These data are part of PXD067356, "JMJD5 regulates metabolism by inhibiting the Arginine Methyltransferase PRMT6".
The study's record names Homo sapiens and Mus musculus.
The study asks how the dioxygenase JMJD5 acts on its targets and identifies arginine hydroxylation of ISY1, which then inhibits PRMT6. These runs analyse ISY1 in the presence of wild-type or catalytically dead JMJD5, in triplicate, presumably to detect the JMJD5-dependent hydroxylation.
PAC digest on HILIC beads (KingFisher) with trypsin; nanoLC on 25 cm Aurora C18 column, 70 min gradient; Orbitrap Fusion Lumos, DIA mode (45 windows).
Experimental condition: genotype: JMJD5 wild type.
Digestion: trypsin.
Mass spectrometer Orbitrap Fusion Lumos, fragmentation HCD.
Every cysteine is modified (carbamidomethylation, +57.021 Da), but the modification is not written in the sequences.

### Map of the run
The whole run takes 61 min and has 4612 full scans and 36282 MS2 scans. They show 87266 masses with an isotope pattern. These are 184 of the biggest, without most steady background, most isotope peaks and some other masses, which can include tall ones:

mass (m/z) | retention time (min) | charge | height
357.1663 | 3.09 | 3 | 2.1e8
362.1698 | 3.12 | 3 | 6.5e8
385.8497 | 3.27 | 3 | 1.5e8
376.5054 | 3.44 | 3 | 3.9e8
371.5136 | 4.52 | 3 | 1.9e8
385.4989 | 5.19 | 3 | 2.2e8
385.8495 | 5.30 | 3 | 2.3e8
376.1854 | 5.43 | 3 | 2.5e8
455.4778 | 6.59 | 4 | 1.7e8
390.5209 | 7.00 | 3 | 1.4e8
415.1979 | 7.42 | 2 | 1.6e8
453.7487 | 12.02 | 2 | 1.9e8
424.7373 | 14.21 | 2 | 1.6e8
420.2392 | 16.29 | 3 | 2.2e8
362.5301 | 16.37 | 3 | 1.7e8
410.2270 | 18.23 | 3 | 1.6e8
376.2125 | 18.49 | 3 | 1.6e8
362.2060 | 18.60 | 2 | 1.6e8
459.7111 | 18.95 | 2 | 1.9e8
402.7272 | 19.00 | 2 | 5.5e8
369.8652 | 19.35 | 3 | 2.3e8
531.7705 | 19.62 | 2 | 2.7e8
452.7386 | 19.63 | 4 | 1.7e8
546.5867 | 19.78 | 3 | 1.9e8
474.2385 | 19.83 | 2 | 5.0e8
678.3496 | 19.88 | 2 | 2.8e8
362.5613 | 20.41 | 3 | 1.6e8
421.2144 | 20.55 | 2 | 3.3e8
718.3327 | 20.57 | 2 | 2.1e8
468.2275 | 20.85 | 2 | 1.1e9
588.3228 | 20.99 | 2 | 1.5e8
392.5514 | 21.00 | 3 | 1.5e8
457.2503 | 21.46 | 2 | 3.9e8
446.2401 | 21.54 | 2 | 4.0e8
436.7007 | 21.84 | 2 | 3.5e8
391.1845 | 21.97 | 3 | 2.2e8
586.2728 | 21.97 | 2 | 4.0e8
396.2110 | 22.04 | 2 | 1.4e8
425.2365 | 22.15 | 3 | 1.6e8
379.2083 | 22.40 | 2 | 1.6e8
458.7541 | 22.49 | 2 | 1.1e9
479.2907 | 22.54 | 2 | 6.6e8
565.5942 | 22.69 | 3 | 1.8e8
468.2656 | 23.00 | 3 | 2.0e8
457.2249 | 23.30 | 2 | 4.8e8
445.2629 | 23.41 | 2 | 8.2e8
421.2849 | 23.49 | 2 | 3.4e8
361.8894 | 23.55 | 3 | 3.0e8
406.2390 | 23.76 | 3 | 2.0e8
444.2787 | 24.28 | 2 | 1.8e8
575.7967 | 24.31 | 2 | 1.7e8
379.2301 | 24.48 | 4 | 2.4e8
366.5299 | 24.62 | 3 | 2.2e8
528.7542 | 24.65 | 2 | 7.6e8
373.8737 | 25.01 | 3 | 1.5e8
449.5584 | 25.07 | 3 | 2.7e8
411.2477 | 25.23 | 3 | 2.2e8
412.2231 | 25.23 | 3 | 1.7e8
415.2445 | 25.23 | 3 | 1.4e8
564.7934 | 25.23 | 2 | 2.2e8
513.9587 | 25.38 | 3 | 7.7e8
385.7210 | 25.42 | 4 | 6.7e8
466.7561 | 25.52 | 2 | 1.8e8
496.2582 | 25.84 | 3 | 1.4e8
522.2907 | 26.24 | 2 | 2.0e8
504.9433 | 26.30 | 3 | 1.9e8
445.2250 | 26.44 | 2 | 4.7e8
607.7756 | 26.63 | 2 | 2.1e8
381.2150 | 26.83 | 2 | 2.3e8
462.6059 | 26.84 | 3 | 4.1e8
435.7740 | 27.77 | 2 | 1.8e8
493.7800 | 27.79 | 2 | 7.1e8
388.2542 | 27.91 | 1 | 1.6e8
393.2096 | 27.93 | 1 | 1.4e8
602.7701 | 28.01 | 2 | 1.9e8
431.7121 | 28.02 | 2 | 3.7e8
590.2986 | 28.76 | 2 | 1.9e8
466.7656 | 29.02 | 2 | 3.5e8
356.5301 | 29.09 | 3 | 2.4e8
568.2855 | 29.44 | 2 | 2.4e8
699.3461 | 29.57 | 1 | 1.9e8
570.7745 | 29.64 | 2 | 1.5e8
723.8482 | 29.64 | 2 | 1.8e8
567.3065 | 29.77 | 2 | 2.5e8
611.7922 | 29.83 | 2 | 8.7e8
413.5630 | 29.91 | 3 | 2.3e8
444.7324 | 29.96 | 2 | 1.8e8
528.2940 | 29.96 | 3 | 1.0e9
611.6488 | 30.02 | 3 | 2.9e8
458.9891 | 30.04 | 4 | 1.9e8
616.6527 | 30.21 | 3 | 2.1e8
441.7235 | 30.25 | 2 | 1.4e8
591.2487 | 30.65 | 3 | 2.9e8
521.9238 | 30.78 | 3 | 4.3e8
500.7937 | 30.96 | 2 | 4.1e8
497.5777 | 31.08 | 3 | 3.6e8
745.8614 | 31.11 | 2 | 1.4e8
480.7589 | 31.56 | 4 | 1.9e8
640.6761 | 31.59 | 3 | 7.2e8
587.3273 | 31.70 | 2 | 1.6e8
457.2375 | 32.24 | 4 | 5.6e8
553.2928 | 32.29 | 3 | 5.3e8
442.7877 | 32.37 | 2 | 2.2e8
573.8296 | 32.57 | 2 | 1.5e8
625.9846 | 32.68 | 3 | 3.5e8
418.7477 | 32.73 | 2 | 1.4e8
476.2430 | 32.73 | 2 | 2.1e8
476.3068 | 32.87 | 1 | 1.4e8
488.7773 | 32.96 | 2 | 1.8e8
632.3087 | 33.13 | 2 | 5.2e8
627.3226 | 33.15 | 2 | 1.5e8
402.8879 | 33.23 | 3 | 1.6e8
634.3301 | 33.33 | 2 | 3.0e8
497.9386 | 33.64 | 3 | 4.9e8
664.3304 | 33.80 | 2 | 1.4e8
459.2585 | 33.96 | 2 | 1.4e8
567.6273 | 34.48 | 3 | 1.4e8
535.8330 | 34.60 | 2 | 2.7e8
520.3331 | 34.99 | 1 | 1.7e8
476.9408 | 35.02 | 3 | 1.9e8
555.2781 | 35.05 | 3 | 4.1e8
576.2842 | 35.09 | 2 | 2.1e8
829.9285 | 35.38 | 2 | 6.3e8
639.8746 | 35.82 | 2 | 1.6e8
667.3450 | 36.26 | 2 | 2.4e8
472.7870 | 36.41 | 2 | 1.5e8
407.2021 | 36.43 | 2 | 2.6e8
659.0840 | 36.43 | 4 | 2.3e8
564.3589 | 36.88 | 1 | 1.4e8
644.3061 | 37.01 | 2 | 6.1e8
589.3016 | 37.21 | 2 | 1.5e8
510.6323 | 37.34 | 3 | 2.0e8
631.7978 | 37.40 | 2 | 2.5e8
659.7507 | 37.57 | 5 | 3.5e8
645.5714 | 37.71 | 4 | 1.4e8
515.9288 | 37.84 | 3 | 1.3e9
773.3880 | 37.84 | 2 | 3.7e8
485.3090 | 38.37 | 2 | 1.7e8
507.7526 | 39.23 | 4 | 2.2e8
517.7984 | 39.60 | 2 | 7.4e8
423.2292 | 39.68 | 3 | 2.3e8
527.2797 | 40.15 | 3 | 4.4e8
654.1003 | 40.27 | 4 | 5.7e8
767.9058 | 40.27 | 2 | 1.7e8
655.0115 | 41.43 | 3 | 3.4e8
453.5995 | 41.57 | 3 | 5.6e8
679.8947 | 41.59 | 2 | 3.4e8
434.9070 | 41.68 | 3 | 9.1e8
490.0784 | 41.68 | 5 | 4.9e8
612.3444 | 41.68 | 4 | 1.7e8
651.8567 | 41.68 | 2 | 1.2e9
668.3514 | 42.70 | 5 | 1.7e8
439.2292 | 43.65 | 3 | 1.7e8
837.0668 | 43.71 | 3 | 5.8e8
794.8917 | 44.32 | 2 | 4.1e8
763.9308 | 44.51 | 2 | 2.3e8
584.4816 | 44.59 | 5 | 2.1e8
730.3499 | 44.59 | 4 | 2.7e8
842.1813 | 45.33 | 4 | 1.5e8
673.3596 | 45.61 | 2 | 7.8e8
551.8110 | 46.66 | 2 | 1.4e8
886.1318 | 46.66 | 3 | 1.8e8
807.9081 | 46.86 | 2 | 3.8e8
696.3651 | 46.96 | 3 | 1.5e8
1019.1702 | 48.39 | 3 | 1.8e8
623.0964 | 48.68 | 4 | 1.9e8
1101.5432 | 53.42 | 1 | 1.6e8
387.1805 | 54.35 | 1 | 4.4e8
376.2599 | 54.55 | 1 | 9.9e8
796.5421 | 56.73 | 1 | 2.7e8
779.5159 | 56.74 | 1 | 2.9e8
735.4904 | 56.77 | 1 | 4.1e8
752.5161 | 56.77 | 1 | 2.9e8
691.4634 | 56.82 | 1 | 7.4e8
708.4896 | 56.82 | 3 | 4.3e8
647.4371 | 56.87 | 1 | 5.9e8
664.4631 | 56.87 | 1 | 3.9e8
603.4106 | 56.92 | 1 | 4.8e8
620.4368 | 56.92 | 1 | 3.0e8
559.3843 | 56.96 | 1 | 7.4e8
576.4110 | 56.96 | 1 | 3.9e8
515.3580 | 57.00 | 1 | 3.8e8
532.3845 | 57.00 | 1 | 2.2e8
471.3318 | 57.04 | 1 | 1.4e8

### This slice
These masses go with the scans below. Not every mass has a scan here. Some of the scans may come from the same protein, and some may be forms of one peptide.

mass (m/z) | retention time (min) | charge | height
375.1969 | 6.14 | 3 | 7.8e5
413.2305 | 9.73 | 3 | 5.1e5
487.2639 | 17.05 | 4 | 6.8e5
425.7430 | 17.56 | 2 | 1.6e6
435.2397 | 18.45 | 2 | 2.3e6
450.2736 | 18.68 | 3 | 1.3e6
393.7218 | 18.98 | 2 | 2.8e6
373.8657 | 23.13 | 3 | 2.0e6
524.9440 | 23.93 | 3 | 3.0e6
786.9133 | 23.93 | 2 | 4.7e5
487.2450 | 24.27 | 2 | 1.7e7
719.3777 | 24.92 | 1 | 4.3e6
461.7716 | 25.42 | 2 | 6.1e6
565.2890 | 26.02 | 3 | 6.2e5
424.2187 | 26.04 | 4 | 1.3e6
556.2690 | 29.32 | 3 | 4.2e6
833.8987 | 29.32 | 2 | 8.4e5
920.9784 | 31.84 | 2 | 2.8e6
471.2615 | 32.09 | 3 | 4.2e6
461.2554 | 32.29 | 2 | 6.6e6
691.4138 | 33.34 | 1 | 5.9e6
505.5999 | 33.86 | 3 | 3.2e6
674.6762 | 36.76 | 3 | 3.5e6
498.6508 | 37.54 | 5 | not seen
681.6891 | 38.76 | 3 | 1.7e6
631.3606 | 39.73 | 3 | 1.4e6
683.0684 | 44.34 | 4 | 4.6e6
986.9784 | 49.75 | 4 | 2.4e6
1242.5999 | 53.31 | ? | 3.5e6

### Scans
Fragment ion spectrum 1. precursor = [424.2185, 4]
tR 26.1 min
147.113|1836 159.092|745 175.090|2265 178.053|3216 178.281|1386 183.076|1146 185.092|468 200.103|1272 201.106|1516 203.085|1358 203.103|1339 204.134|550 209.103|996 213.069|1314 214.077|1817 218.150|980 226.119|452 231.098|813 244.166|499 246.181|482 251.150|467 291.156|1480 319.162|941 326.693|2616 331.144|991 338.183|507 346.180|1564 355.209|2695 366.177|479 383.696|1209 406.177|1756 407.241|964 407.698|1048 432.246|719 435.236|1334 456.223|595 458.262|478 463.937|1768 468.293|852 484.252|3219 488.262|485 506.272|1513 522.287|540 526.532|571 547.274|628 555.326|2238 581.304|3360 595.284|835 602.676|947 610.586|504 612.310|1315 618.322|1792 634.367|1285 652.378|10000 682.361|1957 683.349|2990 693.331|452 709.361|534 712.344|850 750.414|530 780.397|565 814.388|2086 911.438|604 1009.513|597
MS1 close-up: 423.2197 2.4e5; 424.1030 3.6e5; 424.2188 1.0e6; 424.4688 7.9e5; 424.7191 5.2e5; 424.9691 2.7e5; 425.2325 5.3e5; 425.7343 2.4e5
Potential peptides:
1. MAQPRTEPMPSLHAK [very strong]
Source protein: AF4/FMR2 family member 1 (AFF1, P51825)
Peak identities:
mz,ion
147.11,y1
218.15,y2
355.21,y3
468.29,y4
555.33,y5
652.38,y6
326.69,y6^2
1009.51,y9
682.36,y12^2
203.09,b2
331.14,b3
814.39,b7
407.70,b7^2
911.44,b8
456.22,b8^2
338.18,y3-NH3
634.37,y6-H2O
383.70,y7-NH3^2
547.27,y10-NH3^2
175.09,a2
185.09,int. PS
200.10,int. AQ
203.10,int. TE-CO
209.10,int. HA
226.12,int. QP
231.10,int. TE
251.15,int. LH
435.24,int. PSLH
484.25,int. PRTE
506.27,int. PSLHA
581.30,int. PRTEP
712.34,int. PRTEPM

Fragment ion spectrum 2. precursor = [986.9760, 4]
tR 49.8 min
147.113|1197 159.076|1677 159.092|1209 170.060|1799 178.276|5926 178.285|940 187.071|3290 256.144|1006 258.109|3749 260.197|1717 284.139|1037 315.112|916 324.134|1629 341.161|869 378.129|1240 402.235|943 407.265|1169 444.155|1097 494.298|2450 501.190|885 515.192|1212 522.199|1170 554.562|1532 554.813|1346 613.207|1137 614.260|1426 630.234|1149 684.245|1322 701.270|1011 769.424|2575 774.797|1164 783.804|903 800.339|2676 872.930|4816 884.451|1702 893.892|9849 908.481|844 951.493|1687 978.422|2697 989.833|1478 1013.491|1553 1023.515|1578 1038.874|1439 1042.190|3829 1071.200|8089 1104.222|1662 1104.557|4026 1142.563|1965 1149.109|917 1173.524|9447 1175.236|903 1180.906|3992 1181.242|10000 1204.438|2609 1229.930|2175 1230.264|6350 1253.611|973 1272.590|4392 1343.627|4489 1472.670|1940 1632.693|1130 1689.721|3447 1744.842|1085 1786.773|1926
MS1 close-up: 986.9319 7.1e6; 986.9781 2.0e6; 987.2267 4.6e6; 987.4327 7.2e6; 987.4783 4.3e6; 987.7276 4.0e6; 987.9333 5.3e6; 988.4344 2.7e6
Potential peptides:
1. DAAFDDVSGTDEGRPDLLVNLPGELESTREAAAMGPTK [strong]
Source protein: Ribosomal protein S6 kinase delta-1 (RPS6KC1, Q96S38)
Peak identities:
mz,ion
147.11,y1
402.24,y4
1744.84,y17
872.93,y17^2
1149.11,y22^2
1042.19,y30^3
1071.20,y31^3
1104.22,y32^3
1142.56,y33^3
1180.91,y34^3
1229.93,y35^3
1253.61,y36^3
187.07,b2
258.11,b3
159.08,a2
378.13,int. FDD
1104.56,y32^3 13C
1181.24,y34^3 13C
1230.26,y35^3 13C

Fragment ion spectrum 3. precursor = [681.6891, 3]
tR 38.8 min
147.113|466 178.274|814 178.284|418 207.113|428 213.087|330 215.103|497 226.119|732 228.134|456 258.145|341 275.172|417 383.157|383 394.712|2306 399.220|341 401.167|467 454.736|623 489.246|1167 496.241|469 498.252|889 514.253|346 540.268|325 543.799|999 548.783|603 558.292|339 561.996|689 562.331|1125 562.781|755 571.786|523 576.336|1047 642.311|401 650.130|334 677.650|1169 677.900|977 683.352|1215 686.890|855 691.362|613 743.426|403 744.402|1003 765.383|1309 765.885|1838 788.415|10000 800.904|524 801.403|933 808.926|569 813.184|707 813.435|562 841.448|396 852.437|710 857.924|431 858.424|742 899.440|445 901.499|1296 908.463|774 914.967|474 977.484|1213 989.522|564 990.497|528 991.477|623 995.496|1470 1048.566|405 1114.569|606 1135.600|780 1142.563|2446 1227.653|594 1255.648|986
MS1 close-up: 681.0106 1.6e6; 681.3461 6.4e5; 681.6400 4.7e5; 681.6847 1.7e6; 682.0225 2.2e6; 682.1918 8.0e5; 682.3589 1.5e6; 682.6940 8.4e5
Potential peptides:
1. LYRYSPQSFLPDSTIQK [very strong]
Source protein: Retroelement silencing factor 1 (RESF1, Q9HCM1)
Peak identities:
mz,ion
147.11,y1
275.17,y2
576.34,y5
691.36,y6
788.42,y7
394.71,y7^2
901.50,y8
1048.57,y9
1135.60,y10
683.35,b5
908.46,b7
454.74,b7^2
995.50,b8
498.25,b8^2
1142.56,b9
571.79,b9^2
1255.65,b10
258.15,y2-NH3
977.48,b8-H2O
489.25,b8-H2O^2
562.78,b9-H2O^2
1114.57,a9
1227.65,a10
213.09,int. PD
226.12,int. PQ
401.17,int. PDST
514.25,int. PDSTI
642.31,int. PDSTIQ

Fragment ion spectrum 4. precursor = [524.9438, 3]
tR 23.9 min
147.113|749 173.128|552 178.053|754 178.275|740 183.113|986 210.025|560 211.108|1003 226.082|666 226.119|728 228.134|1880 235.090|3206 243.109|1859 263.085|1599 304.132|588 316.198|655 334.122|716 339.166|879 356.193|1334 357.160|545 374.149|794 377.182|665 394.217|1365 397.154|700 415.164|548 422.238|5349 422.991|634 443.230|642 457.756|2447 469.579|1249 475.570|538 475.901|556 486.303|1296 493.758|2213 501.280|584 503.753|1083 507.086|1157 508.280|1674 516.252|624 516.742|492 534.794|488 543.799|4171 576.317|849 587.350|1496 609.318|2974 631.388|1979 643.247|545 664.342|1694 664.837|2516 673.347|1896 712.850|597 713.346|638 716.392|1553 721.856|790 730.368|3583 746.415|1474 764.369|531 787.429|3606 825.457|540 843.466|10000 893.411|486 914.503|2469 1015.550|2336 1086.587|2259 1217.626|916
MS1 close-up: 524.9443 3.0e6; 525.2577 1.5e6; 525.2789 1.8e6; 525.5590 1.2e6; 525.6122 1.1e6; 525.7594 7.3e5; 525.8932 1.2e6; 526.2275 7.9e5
Potential peptides:
1. INQMATAPDSQRLK [very strong]
Source protein: Structural maintenance of chromosomes protein 3 (SMC3, Q9UQE7)
Peak identities:
mz,ion
147.11,y1
631.39,y5
316.20,y5^2
746.42,y6
843.47,y7
422.24,y7^2
914.50,y8
457.76,y8^2
1015.55,y9
508.28,y9^2
1086.59,y10
543.80,y10^2
1217.63,y11
609.32,y11^2
673.35,y12^2
228.13,b2
356.19,b3
825.46,y7-H2O
534.79,y10-H2O^2
664.34,y12-H2O^2
664.84,y12-NH3^2
721.86,y13-NH3^2
211.11,b2-NH3
339.17,b3-NH3
243.11,int. NQ
304.13,int. MAT
374.15,int. NQM

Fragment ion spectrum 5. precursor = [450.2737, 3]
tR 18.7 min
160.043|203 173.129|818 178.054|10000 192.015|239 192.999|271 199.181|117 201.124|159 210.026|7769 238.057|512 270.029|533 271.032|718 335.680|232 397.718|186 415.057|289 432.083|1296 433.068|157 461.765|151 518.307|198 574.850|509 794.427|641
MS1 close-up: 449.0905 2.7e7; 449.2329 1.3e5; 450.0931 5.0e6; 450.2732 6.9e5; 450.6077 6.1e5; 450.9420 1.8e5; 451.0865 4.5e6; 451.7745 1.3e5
Potential peptides:
1. SLLLKPHQREK [strong]
Source protein: Serine/threonine-protein kinase PLK1 (PLK1, P53350)
Peak identities:
mz,ion
794.43,y6
397.72,y6^2
461.77,y7^2
518.31,y8^2
574.85,y9^2
201.12,b2
173.13,a2

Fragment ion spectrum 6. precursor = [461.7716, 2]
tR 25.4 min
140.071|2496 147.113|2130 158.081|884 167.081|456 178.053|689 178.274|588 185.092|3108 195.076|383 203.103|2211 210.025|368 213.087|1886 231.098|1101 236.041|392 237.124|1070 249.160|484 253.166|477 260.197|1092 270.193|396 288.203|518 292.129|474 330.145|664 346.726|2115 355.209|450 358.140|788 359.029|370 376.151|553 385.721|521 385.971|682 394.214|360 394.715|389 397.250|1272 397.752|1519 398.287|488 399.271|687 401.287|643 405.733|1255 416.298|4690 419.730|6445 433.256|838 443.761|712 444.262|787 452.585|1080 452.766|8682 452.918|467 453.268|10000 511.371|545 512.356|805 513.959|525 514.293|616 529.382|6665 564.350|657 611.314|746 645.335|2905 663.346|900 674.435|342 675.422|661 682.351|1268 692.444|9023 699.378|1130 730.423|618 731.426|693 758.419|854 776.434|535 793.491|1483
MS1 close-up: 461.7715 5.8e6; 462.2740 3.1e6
Potential peptides:
1. ETYLRIK [very strong]
Source protein: Serine/threonine-protein kinase PLK1 (PLK1, P53350)
Peak identities:
mz,ion
147.11,y1
260.20,y2
416.30,y3
529.38,y4
692.44,y5
346.73,y5^2
793.49,y6
397.25,y6^2
231.10,b2
663.35,b5
776.43,b6
398.29,y3-H2O
399.27,y3-NH3
511.37,y4-H2O
512.36,y4-NH3
675.42,y5-NH3
213.09,b2-H2O
376.15,b3-H2O
645.34,b5-H2O
758.42,b6-H2O
203.10,a2
452.77,precursor-H2O^2
270.19,int. LR
433.26,int. YLR
453.27,precursor-H2O^2 13C

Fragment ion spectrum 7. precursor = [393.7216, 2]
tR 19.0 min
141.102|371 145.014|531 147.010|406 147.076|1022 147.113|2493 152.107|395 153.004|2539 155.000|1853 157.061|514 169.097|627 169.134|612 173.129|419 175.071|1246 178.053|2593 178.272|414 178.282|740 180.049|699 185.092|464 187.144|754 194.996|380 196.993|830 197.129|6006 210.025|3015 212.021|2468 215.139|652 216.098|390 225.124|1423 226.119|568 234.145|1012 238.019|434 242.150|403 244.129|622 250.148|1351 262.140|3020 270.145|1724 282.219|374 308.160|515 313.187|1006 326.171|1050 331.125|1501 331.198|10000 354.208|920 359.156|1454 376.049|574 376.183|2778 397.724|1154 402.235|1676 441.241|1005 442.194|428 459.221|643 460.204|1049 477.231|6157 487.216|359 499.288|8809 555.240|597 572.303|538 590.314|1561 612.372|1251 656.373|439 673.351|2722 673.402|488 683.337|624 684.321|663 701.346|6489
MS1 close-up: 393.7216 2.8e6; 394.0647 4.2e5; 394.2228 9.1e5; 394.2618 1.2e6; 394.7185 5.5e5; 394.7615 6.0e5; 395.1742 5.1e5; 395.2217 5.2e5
Potential peptides:
1. SSLPAPSK [very strong]
Source protein: AF4/FMR2 family member 1 (AFF1, P51825)
Peak identities:
mz,ion
147.11,y1
234.15,y2
331.20,y3
402.24,y4
499.29,y5
250.15,y5^2
612.37,y6
175.07,b2
313.19,y3-H2O
157.06,b2-H2O
270.15,b3-H2O
147.08,a2

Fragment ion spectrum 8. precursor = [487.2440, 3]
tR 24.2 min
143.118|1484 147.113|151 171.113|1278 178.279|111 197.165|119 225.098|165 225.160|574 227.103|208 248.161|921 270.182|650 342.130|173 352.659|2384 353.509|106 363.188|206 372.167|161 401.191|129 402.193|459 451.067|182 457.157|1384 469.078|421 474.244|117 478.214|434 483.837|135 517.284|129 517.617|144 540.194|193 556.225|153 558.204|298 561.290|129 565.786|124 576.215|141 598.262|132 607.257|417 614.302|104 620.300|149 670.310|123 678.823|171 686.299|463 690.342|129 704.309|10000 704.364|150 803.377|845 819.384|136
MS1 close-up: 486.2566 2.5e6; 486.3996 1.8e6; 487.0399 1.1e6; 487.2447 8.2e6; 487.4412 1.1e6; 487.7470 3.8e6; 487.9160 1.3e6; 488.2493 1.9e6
Potential peptides:
1. SHFPELQDDSRK via the M+1 peak [very weak]
Source protein: Retroelement silencing factor 1 (RESF1, Q9HCM1), if the peptide is right
Peak identities:
mz,ion
147.11,y1
620.30,y5
225.10,b2
372.17,b3
598.26,b5

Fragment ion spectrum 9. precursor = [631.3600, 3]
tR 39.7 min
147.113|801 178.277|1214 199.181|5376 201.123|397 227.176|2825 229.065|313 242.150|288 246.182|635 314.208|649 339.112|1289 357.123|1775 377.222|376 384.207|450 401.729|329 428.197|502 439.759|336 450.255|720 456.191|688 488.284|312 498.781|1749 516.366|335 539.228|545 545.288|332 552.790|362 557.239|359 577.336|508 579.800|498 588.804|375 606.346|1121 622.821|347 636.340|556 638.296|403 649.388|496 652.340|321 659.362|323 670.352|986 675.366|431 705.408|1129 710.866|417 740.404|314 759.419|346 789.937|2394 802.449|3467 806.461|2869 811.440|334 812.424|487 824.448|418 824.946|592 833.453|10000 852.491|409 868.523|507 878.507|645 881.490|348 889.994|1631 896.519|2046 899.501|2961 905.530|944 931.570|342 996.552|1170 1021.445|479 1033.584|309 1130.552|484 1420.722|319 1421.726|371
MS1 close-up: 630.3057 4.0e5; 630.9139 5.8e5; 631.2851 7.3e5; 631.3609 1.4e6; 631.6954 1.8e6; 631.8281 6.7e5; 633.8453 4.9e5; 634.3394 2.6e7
Potential peptides:
1. LLSPLRDTPPPQSLMVK [very strong]
Source protein: AF4/FMR2 family member 1 (AFF1, P51825)
Peak identities:
mz,ion
147.11,y1
246.18,y2
377.22,y3
577.34,y5
802.45,y7
401.73,y7^2
899.50,y8
450.26,y8^2
996.55,y9
498.78,y9^2
789.94,y14^2
833.45,y15^2
889.99,y16^2
227.18,b2
314.21,b3
896.52,b8
881.49,y8-H2O
824.45,y15-H2O^2
824.95,y15-NH3^2
878.51,b8-H2O
439.76,b8-H2O^2
488.28,b9-H2O^2
199.18,a2
868.52,a8
201.12,int. LS

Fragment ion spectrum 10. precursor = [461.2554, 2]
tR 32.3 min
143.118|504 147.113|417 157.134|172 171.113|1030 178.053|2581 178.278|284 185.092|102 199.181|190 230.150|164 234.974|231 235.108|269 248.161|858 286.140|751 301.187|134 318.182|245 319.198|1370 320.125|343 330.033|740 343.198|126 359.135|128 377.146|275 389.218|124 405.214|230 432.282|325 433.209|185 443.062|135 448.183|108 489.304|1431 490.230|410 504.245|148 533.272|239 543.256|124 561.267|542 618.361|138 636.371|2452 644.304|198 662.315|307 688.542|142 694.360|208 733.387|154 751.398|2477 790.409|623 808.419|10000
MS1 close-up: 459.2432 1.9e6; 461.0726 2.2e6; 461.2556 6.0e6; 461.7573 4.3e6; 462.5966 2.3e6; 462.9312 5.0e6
Potential peptides:
1. IGDFGLATK [very strong]
Source protein: Serine/threonine-protein kinase PLK1 (PLK1, P53350)
Peak identities:
mz,ion
147.11,y1
248.16,y2
319.20,y3
432.28,y4
489.30,y5
636.37,y6
751.40,y7
808.42,y8
171.11,b2
286.14,b3
433.21,b4
490.23,b5
230.15,y2-H2O
301.19,y3-H2O
618.36,y6-H2O
733.39,y7-H2O
790.41,y8-H2O
143.12,a2
405.21,a4
318.18,int. FGL
320.13,int. GDF
343.20,int. GLAT
377.15,int. GDFG
389.22,int. FGLA

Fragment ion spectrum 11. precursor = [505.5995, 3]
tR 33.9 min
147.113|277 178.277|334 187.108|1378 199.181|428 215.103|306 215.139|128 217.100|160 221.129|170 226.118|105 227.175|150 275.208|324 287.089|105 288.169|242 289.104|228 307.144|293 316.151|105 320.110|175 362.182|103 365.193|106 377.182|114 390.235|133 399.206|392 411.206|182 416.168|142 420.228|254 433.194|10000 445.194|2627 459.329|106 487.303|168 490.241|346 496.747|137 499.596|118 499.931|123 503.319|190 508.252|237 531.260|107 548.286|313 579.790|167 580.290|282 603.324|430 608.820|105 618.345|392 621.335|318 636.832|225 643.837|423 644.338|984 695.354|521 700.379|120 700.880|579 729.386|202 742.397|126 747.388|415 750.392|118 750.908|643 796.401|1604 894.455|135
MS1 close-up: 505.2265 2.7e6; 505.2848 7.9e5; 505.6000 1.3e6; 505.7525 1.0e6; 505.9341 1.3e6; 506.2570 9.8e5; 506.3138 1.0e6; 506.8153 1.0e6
Potential peptides:
1. EIHQIFEDLDKK [very strong]
Source protein: Ribosomal protein S6 kinase delta-1 (RPS6KC1, Q96S38)
Peak identities:
mz,ion
147.11,y1
275.21,y2
390.24,y3
503.32,y4
618.35,y5
747.39,y6
894.46,y7
636.83,y10^2
508.25,b4
621.34,b5
187.11,y3-NH3^2
365.19,y6-H2O^2
362.18,b3-H2O
490.24,b4-H2O
603.32,b5-H2O
750.39,b6-H2O
215.14,a2
499.60,precursor-H2O^3
499.93,precursor-H2O^3 13C
Apparently also in the isolation window: DVTFQLCK, charge 2, m/z 505.75; its peaks: b2 215.10, y2 307.14, b3 316.15, y3 420.23, y4 548.29, y5 695.35, y6 796.40

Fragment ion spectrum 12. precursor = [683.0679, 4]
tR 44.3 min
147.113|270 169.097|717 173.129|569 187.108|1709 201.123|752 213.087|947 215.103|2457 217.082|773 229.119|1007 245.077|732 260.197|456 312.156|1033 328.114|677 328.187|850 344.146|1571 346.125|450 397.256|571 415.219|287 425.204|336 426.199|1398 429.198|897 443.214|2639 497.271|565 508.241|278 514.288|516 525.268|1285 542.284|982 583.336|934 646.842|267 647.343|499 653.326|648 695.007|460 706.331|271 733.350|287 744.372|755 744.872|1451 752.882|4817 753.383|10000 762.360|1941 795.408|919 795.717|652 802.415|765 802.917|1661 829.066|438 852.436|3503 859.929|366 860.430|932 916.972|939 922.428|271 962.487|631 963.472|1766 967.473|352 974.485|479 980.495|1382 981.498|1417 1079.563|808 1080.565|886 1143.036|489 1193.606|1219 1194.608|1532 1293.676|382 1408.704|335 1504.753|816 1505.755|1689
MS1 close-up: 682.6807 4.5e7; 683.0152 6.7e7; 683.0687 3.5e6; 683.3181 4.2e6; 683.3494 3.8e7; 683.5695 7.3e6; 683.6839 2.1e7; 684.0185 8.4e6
Potential peptides:
1. DETVSDCSPHIANIGRLVEDMENK [strong]
Source protein: F-actin-capping protein subunit beta (CAPZB, P47756)
Peak identities:
mz,ion
147.11,y1
744.87,y13^2
695.01,y18^3
733.35,y19^3
1143.04,y20^2
762.36,y20^3
829.07,y22^3
245.08,b2
346.13,b3
328.11,b3-H2O
217.08,a2
Apparently also in the isolation window: VDIDVPDVNVQGPDWHLK, charge 3, m/z 682.68; its peaks: b2 215.10, y2 260.20, b3 328.19, y3 397.26, b4 443.21, b5 542.28, y4 583.34, y7 852.44, b9 967.47, y8 980.50, y9 1079.56, y10 1193.61, b11 1194.61, y13 1504.75

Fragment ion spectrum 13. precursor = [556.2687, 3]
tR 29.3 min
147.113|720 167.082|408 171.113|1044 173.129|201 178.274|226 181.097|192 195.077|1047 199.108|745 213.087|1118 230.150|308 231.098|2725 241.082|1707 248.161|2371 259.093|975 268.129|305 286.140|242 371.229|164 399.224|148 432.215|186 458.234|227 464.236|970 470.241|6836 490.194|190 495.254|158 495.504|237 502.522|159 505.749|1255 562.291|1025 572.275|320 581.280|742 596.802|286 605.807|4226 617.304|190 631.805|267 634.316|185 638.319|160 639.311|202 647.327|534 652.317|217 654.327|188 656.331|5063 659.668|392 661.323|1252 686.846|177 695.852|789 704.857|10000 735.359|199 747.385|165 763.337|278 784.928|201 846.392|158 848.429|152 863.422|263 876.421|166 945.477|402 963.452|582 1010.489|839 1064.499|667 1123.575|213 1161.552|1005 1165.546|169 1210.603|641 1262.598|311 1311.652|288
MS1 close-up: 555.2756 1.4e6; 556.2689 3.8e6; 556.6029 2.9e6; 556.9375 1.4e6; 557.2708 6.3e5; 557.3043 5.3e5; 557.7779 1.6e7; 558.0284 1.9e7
Potential peptides:
1. EEPTSLFQRDSETK [very strong]
Source protein: Ribosomal protein S6 kinase delta-1 (RPS6KC1, Q96S38)
Peak identities:
mz,ion
147.11,y1
248.16,y2
464.24,y4
735.36,y6
863.42,y7
432.22,y7^2
1010.49,y8
505.75,y8^2
1123.58,y9
562.29,y9^2
1210.60,y10
605.81,y10^2
1311.65,y11
656.33,y11^2
704.86,y12^2
470.24,y12^3
259.09,b2
230.15,y2-H2O
846.39,y7-NH3
596.80,y10-H2O^2
647.33,y11-H2O^2
695.85,y12-H2O^2
241.08,b2-H2O
231.10,a2
171.11,int. PT-CO
181.10,int. PT-H2O
199.11,int. PT
268.13,int. PTS-H2O
286.14,int. PTS
399.22,int. PTSL

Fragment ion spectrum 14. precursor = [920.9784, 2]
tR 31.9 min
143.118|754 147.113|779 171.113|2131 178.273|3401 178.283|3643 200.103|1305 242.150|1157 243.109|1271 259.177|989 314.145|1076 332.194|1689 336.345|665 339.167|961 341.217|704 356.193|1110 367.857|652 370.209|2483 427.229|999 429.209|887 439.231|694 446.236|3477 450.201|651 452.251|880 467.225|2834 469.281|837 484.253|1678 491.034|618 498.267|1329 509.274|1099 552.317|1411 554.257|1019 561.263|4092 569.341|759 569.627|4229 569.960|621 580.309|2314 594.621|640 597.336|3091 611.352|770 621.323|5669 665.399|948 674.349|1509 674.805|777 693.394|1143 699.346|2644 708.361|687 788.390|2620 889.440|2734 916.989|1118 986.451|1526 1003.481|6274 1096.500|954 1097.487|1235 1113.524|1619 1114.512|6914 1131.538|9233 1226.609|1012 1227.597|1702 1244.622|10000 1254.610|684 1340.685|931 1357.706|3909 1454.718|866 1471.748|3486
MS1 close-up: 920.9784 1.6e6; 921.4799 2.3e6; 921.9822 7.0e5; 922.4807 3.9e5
Potential peptides:
1. VAAQNLIQNTNIDNGQK [very strong]
Source protein: Mediator of RNA polymerase II transcription subunit 29 (MED29, Q9NX70)
Peak identities:
mz,ion
147.11,y1
332.19,y3
446.24,y4
561.26,y5
674.35,y6
788.39,y7
889.44,y8
1003.48,y9
1131.54,y10
1244.62,y11
1357.71,y12
1471.75,y13
171.11,b2
242.15,b3
370.21,b4
484.25,b5
597.34,b6
429.21,y4-NH3
986.45,y9-NH3
1113.52,y10-H2O
1114.51,y10-NH3
1226.61,y11-H2O
1227.60,y11-NH3
1340.69,y12-NH3
1454.72,y13-NH3
467.23,b5-NH3
580.31,b6-NH3
693.39,b7-NH3
143.12,a2
569.34,a6
200.10,int. AQ
243.11,int. QN
314.15,int. AQN
341.22,int. NLI
356.19,int. QNL
427.23,int. AQNL
469.28,int. QNLI

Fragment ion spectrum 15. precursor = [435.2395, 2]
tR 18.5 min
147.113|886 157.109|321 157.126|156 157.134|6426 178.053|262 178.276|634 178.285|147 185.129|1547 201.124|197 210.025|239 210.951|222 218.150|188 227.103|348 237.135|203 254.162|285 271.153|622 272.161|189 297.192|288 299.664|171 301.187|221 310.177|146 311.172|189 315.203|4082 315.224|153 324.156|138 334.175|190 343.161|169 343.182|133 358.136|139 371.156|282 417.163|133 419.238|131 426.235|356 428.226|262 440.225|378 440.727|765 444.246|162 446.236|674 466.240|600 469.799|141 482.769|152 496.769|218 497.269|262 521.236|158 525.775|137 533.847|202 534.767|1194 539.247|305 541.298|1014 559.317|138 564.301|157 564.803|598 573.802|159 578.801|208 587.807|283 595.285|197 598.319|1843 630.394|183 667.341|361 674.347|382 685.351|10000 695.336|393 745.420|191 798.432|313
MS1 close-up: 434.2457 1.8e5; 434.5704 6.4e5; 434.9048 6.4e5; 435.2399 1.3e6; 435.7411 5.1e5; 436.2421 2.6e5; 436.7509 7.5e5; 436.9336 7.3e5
Potential peptides:
1. ALSGPEPAK [very strong]
Source protein: AF4/FMR2 family member 1 (AFF1, P51825)
Peak identities:
mz,ion
147.11,y1
218.15,y2
315.20,y3
444.25,y4
541.30,y5
271.15,y5^2
598.32,y6
299.66,y6^2
685.35,y7
343.18,y7^2
798.43,y8
185.13,b2
272.16,b3
426.24,b5
201.12,y2-NH3
297.19,y3-H2O
667.34,y7-H2O
334.18,y7-H2O^2
311.17,b4-H2O
157.13,a2
227.10,int. PE
324.16,int. PEP
371.16,int. SGPE

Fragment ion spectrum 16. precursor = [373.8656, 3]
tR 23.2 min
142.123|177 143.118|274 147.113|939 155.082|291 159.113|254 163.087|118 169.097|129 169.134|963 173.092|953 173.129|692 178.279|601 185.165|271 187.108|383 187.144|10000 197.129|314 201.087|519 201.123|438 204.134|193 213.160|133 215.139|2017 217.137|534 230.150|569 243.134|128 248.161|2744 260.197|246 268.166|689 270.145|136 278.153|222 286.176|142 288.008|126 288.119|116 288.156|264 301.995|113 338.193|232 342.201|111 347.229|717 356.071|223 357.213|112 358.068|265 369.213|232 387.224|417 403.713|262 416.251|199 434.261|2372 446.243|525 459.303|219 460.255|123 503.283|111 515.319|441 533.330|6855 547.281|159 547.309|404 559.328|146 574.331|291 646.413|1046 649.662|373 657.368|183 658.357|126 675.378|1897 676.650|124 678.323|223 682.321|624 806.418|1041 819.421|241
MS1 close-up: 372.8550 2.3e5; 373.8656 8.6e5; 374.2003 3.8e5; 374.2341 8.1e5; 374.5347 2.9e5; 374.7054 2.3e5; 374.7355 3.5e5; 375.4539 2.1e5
Potential peptides:
1. AELMTDRVGK [very strong]
Source protein: AF4/FMR2 family member 1 (AFF1, P51825)
Peak identities:
mz,ion
147.11,y1
204.13,y2
459.30,y4
574.33,y5
675.38,y6
338.19,y6^2
806.42,y7
403.71,y7^2
460.26,y8^2
201.09,b2
187.11,y2-NH3
657.37,y6-H2O
658.36,y6-NH3
173.09,a2
286.18,a3

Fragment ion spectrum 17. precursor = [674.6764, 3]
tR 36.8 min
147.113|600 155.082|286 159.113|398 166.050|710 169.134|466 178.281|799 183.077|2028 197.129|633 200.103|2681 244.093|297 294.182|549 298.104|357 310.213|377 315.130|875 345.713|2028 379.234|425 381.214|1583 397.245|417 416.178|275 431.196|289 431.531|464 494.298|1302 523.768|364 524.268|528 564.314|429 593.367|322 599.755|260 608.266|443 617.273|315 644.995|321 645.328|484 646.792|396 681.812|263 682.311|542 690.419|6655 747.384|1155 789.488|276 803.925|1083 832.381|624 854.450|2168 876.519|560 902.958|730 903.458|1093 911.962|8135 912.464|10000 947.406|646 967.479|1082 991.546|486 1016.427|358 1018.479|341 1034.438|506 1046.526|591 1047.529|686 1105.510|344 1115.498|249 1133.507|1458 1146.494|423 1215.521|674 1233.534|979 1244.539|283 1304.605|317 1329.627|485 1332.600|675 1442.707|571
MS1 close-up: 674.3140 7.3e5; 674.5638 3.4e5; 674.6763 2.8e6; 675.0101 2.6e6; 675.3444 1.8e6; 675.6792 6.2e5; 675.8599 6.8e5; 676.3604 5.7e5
Potential peptides:
1. AQDTISRGSDDSVPVISFK [very strong]
Source protein: Ribosomal protein S6 kinase delta-1 (RPS6KC1, Q96S38)
Peak identities:
mz,ion
147.11,y1
294.18,y2
381.21,y3
494.30,y4
593.37,y5
690.42,y6
345.71,y6^2
789.49,y7
876.52,y8
991.55,y9
747.38,y14^2
803.93,y15^2
854.45,y16^2
911.96,y17^2
200.10,b2
315.13,b3
416.18,b4
1146.49,b11
1233.53,b12
617.27,b12^2
1332.60,b13
902.96,y17-H2O^2
903.46,y17-NH3^2
967.48,y18-NH3^2
183.08,b2-NH3
298.10,b3-NH3
1215.52,b12-H2O
608.27,b12-H2O^2
1304.61,a13
169.13,int. VP-CO
197.13,int. VP
244.09,int. QD
310.21,int. PVI
397.25,int. PVIS
912.46,y17^2 13C

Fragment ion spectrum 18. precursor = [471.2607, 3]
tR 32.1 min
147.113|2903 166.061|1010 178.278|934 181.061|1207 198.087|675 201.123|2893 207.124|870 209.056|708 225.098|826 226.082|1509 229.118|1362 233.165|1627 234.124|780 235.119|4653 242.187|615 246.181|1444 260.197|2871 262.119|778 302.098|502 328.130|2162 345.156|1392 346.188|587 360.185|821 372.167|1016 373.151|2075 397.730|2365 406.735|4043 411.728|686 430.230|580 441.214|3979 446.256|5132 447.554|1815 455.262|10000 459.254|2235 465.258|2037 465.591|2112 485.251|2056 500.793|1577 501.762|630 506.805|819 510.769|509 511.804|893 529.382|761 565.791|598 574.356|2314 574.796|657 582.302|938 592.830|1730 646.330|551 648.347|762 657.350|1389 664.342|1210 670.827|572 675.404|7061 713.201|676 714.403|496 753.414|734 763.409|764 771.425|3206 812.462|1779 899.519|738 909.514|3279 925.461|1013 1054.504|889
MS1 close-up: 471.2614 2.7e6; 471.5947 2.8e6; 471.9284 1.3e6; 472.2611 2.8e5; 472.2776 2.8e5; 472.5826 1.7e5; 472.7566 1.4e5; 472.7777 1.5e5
Potential peptides:
1. QNFIPHTSLQVK [very strong]
Source protein: Retroelement silencing factor 1 (RESF1, Q9HCM1)
Peak identities:
mz,ion
147.11,y1
246.18,y2
574.36,y5
675.40,y6
812.46,y7
406.74,y7^2
909.51,y8
455.26,y8^2
511.80,y9^2
925.46,b8
397.73,y7-H2O^2
446.26,y8-H2O^2
225.10,b2-H2O
226.08,b2-NH3
372.17,b3-H2O
373.15,b3-NH3
485.25,b4-H2O
582.30,b5-H2O
360.19,b6-H2O^2
510.77,b9-H2O^2
574.80,b10-H2O^2
465.26,precursor-H2O^3
201.12,int. SL
207.12,int. PH-CO
234.12,int. NF-CO
235.12,int. PH
262.12,int. NF
430.23,int. TSLQ
664.34,int. PHTSLQ
465.59,precursor-H2O^3 13C

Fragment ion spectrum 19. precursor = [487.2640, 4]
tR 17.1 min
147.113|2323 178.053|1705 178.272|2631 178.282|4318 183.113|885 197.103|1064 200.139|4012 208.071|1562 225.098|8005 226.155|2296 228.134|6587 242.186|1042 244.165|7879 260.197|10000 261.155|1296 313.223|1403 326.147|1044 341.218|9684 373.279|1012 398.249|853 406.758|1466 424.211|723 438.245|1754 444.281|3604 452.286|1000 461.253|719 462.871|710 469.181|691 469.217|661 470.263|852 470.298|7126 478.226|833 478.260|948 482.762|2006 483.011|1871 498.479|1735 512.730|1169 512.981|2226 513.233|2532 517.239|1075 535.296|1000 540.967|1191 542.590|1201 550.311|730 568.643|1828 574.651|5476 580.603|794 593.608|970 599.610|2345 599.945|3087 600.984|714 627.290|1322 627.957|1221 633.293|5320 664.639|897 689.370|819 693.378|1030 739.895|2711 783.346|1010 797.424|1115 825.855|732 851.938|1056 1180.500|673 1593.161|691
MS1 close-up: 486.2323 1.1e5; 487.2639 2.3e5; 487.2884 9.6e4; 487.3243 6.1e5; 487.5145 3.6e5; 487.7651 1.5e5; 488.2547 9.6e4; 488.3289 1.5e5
Potential peptides:
1. SHTHRLDASENRLGKPK [strong]
Source protein: AF4/FMR2 family member 1 (AFF1, P51825)
Peak identities:
mz,ion
147.11,y1
244.17,y2
406.76,y7^2
550.31,y10^2
540.97,y14^3
574.65,y15^3
225.10,b2
326.15,b3
424.21,b7^2
851.94,b15^2
226.16,y2-H2O
398.25,y7-NH3^2
197.10,a2
482.76,precursor-H2O^4
483.01,precursor-NH3^4

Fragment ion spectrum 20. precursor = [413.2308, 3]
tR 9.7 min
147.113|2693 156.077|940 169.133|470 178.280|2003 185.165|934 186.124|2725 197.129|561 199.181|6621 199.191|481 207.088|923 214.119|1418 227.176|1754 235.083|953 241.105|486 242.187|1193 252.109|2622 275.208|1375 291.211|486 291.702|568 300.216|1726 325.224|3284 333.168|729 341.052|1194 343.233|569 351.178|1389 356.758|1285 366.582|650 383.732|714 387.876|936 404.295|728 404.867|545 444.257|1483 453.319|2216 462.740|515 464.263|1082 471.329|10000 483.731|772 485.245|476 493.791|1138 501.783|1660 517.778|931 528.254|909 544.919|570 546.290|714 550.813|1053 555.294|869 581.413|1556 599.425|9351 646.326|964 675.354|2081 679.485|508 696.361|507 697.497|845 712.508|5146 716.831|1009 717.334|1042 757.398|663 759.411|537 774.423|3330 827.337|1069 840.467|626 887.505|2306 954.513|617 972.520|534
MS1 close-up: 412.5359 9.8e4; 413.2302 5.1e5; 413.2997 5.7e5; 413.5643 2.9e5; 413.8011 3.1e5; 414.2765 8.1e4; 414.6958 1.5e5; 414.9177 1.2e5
Potential peptides:
1. HNVIVGRNGSGK [very strong]
Source protein: Structural maintenance of chromosomes protein 3 (SMC3, Q9UQE7)
Peak identities:
mz,ion
147.11,y1
675.35,y7
774.42,y8
887.51,y9
444.26,y9^2
493.79,y10^2
550.81,y11^2
252.11,b2
351.18,b3
464.26,b4
517.78,b10^2
546.29,b11^2
186.12,y2-H2O
757.40,y8-NH3
235.08,b2-NH3
333.17,b3-H2O

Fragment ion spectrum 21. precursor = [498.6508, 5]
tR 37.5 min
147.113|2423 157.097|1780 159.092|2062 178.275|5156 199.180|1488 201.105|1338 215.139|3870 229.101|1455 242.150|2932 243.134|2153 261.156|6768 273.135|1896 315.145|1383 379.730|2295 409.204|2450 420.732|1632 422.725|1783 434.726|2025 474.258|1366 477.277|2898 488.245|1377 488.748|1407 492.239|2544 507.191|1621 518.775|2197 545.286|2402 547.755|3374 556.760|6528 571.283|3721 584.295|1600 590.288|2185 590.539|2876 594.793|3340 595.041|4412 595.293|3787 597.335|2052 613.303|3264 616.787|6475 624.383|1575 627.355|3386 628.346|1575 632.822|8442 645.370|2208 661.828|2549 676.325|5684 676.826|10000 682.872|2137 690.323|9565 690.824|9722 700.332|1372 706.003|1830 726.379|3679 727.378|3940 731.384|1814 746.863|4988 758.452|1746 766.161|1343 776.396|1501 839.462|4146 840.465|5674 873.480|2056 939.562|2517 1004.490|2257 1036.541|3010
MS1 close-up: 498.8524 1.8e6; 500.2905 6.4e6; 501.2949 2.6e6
Potential peptides:
1. LEQFRVAHEDPMYDIIRDNK [very strong]
Source protein: Retinitis pigmentosa 9 protein (RP9, Q8TA86)
Peak identities:
mz,ion
147.11,y1
261.16,y2
645.37,y5
758.45,y6
379.73,y6^2
873.48,y7
1036.54,y8
518.78,y8^2
584.30,y9^2
632.82,y10^2
243.13,b2
613.30,b10^2
409.20,b10^3
661.83,b11^2
627.36,y5-H2O
628.35,y5-NH3
215.14,a2
507.19,int. DPMY

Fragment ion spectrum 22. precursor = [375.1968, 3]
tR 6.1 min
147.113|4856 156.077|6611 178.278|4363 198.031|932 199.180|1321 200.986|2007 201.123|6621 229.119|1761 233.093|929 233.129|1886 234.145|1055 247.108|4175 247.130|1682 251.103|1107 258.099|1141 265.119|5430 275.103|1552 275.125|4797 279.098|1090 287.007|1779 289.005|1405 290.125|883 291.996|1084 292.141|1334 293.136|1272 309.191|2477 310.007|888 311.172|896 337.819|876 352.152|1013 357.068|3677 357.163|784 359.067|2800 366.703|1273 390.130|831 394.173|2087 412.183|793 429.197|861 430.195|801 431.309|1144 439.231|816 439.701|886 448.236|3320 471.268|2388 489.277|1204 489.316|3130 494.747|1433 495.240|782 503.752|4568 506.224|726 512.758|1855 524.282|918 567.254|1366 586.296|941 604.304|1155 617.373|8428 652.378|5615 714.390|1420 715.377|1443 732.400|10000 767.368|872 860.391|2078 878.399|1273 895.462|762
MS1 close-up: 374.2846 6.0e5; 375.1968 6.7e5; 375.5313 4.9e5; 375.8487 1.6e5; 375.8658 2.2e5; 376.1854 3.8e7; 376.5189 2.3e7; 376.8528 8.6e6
Potential peptides:
1. VEYDGERKK [very strong]
Source protein: Serine/threonine-protein kinase PLK1 (PLK1, P53350)
Peak identities:
mz,ion
147.11,y1
431.31,y3
617.37,y5
309.19,y5^2
732.40,y6
366.70,y6^2
895.46,y7
448.24,y7^2
512.76,y8^2
229.12,b2
714.39,y6-H2O
715.38,y6-NH3
439.23,y7-H2O^2
503.75,y8-H2O^2
201.12,a2
471.27,int. GERK

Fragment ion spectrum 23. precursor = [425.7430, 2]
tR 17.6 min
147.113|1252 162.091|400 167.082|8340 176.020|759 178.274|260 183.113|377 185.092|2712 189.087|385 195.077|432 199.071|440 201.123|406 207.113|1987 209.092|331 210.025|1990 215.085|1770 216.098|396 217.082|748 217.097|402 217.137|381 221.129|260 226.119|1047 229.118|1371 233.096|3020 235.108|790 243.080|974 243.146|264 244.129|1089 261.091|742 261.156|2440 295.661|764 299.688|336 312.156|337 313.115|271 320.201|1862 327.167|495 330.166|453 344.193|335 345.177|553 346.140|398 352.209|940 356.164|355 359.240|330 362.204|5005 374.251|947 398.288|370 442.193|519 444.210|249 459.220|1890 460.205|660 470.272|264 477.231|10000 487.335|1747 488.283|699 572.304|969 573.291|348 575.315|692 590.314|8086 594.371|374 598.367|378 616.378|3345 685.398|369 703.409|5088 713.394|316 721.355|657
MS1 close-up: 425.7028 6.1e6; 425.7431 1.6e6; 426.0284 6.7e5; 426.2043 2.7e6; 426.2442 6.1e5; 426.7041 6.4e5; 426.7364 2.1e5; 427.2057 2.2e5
Potential peptides:
1. FSELARK [very strong]
Source protein: Retroelement silencing factor 1 (RESF1, Q9HCM1)
Peak identities:
mz,ion
147.11,y1
374.25,y3
487.34,y4
616.38,y5
703.41,y6
352.21,y6^2
235.11,b2
477.23,b4
598.37,y5-H2O
299.69,y5-H2O^2
685.40,y6-H2O
217.10,b2-H2O
346.14,b3-H2O
459.22,b4-H2O
207.11,a2
312.16,int. SEL-H2O
330.17,int. SEL
470.27,int. ELAR

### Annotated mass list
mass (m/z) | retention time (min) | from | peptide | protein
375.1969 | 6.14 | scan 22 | VEYDGERKK | PLK1
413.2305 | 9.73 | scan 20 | HNVIVGRNGSGK | SMC3
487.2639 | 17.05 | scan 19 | SHTHRLDASENRLGKPK | AFF1
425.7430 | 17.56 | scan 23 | FSELARK | RESF1
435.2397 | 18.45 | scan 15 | ALSGPEPAK | AFF1
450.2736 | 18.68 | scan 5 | SLLLKPHQREK | PLK1
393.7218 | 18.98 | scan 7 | SSLPAPSK | AFF1
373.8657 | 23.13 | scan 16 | AELMTDRVGK | AFF1
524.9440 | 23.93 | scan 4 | INQMATAPDSQRLK | SMC3
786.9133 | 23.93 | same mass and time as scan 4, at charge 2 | INQMATAPDSQRLK | SMC3
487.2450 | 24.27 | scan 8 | SHFPELQDDSRK via the M+1 peak (only a guess) | RESF1, if the peptide is right
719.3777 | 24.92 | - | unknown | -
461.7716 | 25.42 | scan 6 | ETYLRIK | PLK1
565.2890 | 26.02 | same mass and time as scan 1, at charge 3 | MAQPRTEPMPSLHAK | AFF1
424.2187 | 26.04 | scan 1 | MAQPRTEPMPSLHAK | AFF1
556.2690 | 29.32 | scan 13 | EEPTSLFQRDSETK | RPS6KC1
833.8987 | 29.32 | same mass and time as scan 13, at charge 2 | EEPTSLFQRDSETK | RPS6KC1
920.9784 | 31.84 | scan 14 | VAAQNLIQNTNIDNGQK | MED29
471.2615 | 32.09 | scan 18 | QNFIPHTSLQVK | RESF1
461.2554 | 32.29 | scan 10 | IGDFGLATK | PLK1
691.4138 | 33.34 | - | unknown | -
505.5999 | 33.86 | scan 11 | EIHQIFEDLDKK | RPS6KC1
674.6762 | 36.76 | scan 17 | AQDTISRGSDDSVPVISFK | RPS6KC1
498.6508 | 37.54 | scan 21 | LEQFRVAHEDPMYDIIRDNK | RP9
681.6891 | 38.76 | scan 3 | LYRYSPQSFLPDSTIQK | RESF1
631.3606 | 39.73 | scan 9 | LLSPLRDTPPPQSLMVK | AFF1
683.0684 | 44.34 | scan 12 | DETVSDCSPHIANIGRLVEDMENK | CAPZB
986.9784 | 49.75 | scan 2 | DAAFDDVSGTDEGRPDLLVNLPGELESTREAAAMGPTK | RPS6KC1
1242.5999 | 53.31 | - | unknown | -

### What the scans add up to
- Scans 1, 7, 9, 15, 16 and 19: 6 peptides of AF4/FMR2 family member 1 (AFF1, P51825). These scans cover residues 75-91, 135-149, 674-690, 748-764 and 978-987 of its 1210 residues.
- Scans 2, 11, 13 and 17: 4 peptides of Ribosomal protein S6 kinase delta-1 (RPS6KC1, Q96S38). These scans cover residues 656-712, 856-869 and 881-892 of its 1066 residues.
- Scans 3, 18 and 23: 3 peptides of Retroelement silencing factor 1 (RESF1, Q9HCM1). These scans cover residues 217-245 and 407-413 of its 1747 residues. Scan 8 may belong here too.
- Scans 4 and 20: 2 peptides of Structural maintenance of chromosomes protein 3 (SMC3, Q9UQE7). These scans cover residues 27-38 and 144-157 of its 1217 residues.
- Scans 5, 6, 10 and 22: 4 peptides of Serine/threonine-protein kinase PLK1 (PLK1, P53350). These scans cover residues 87-97, 192-209 and 258-264 of its 603 residues.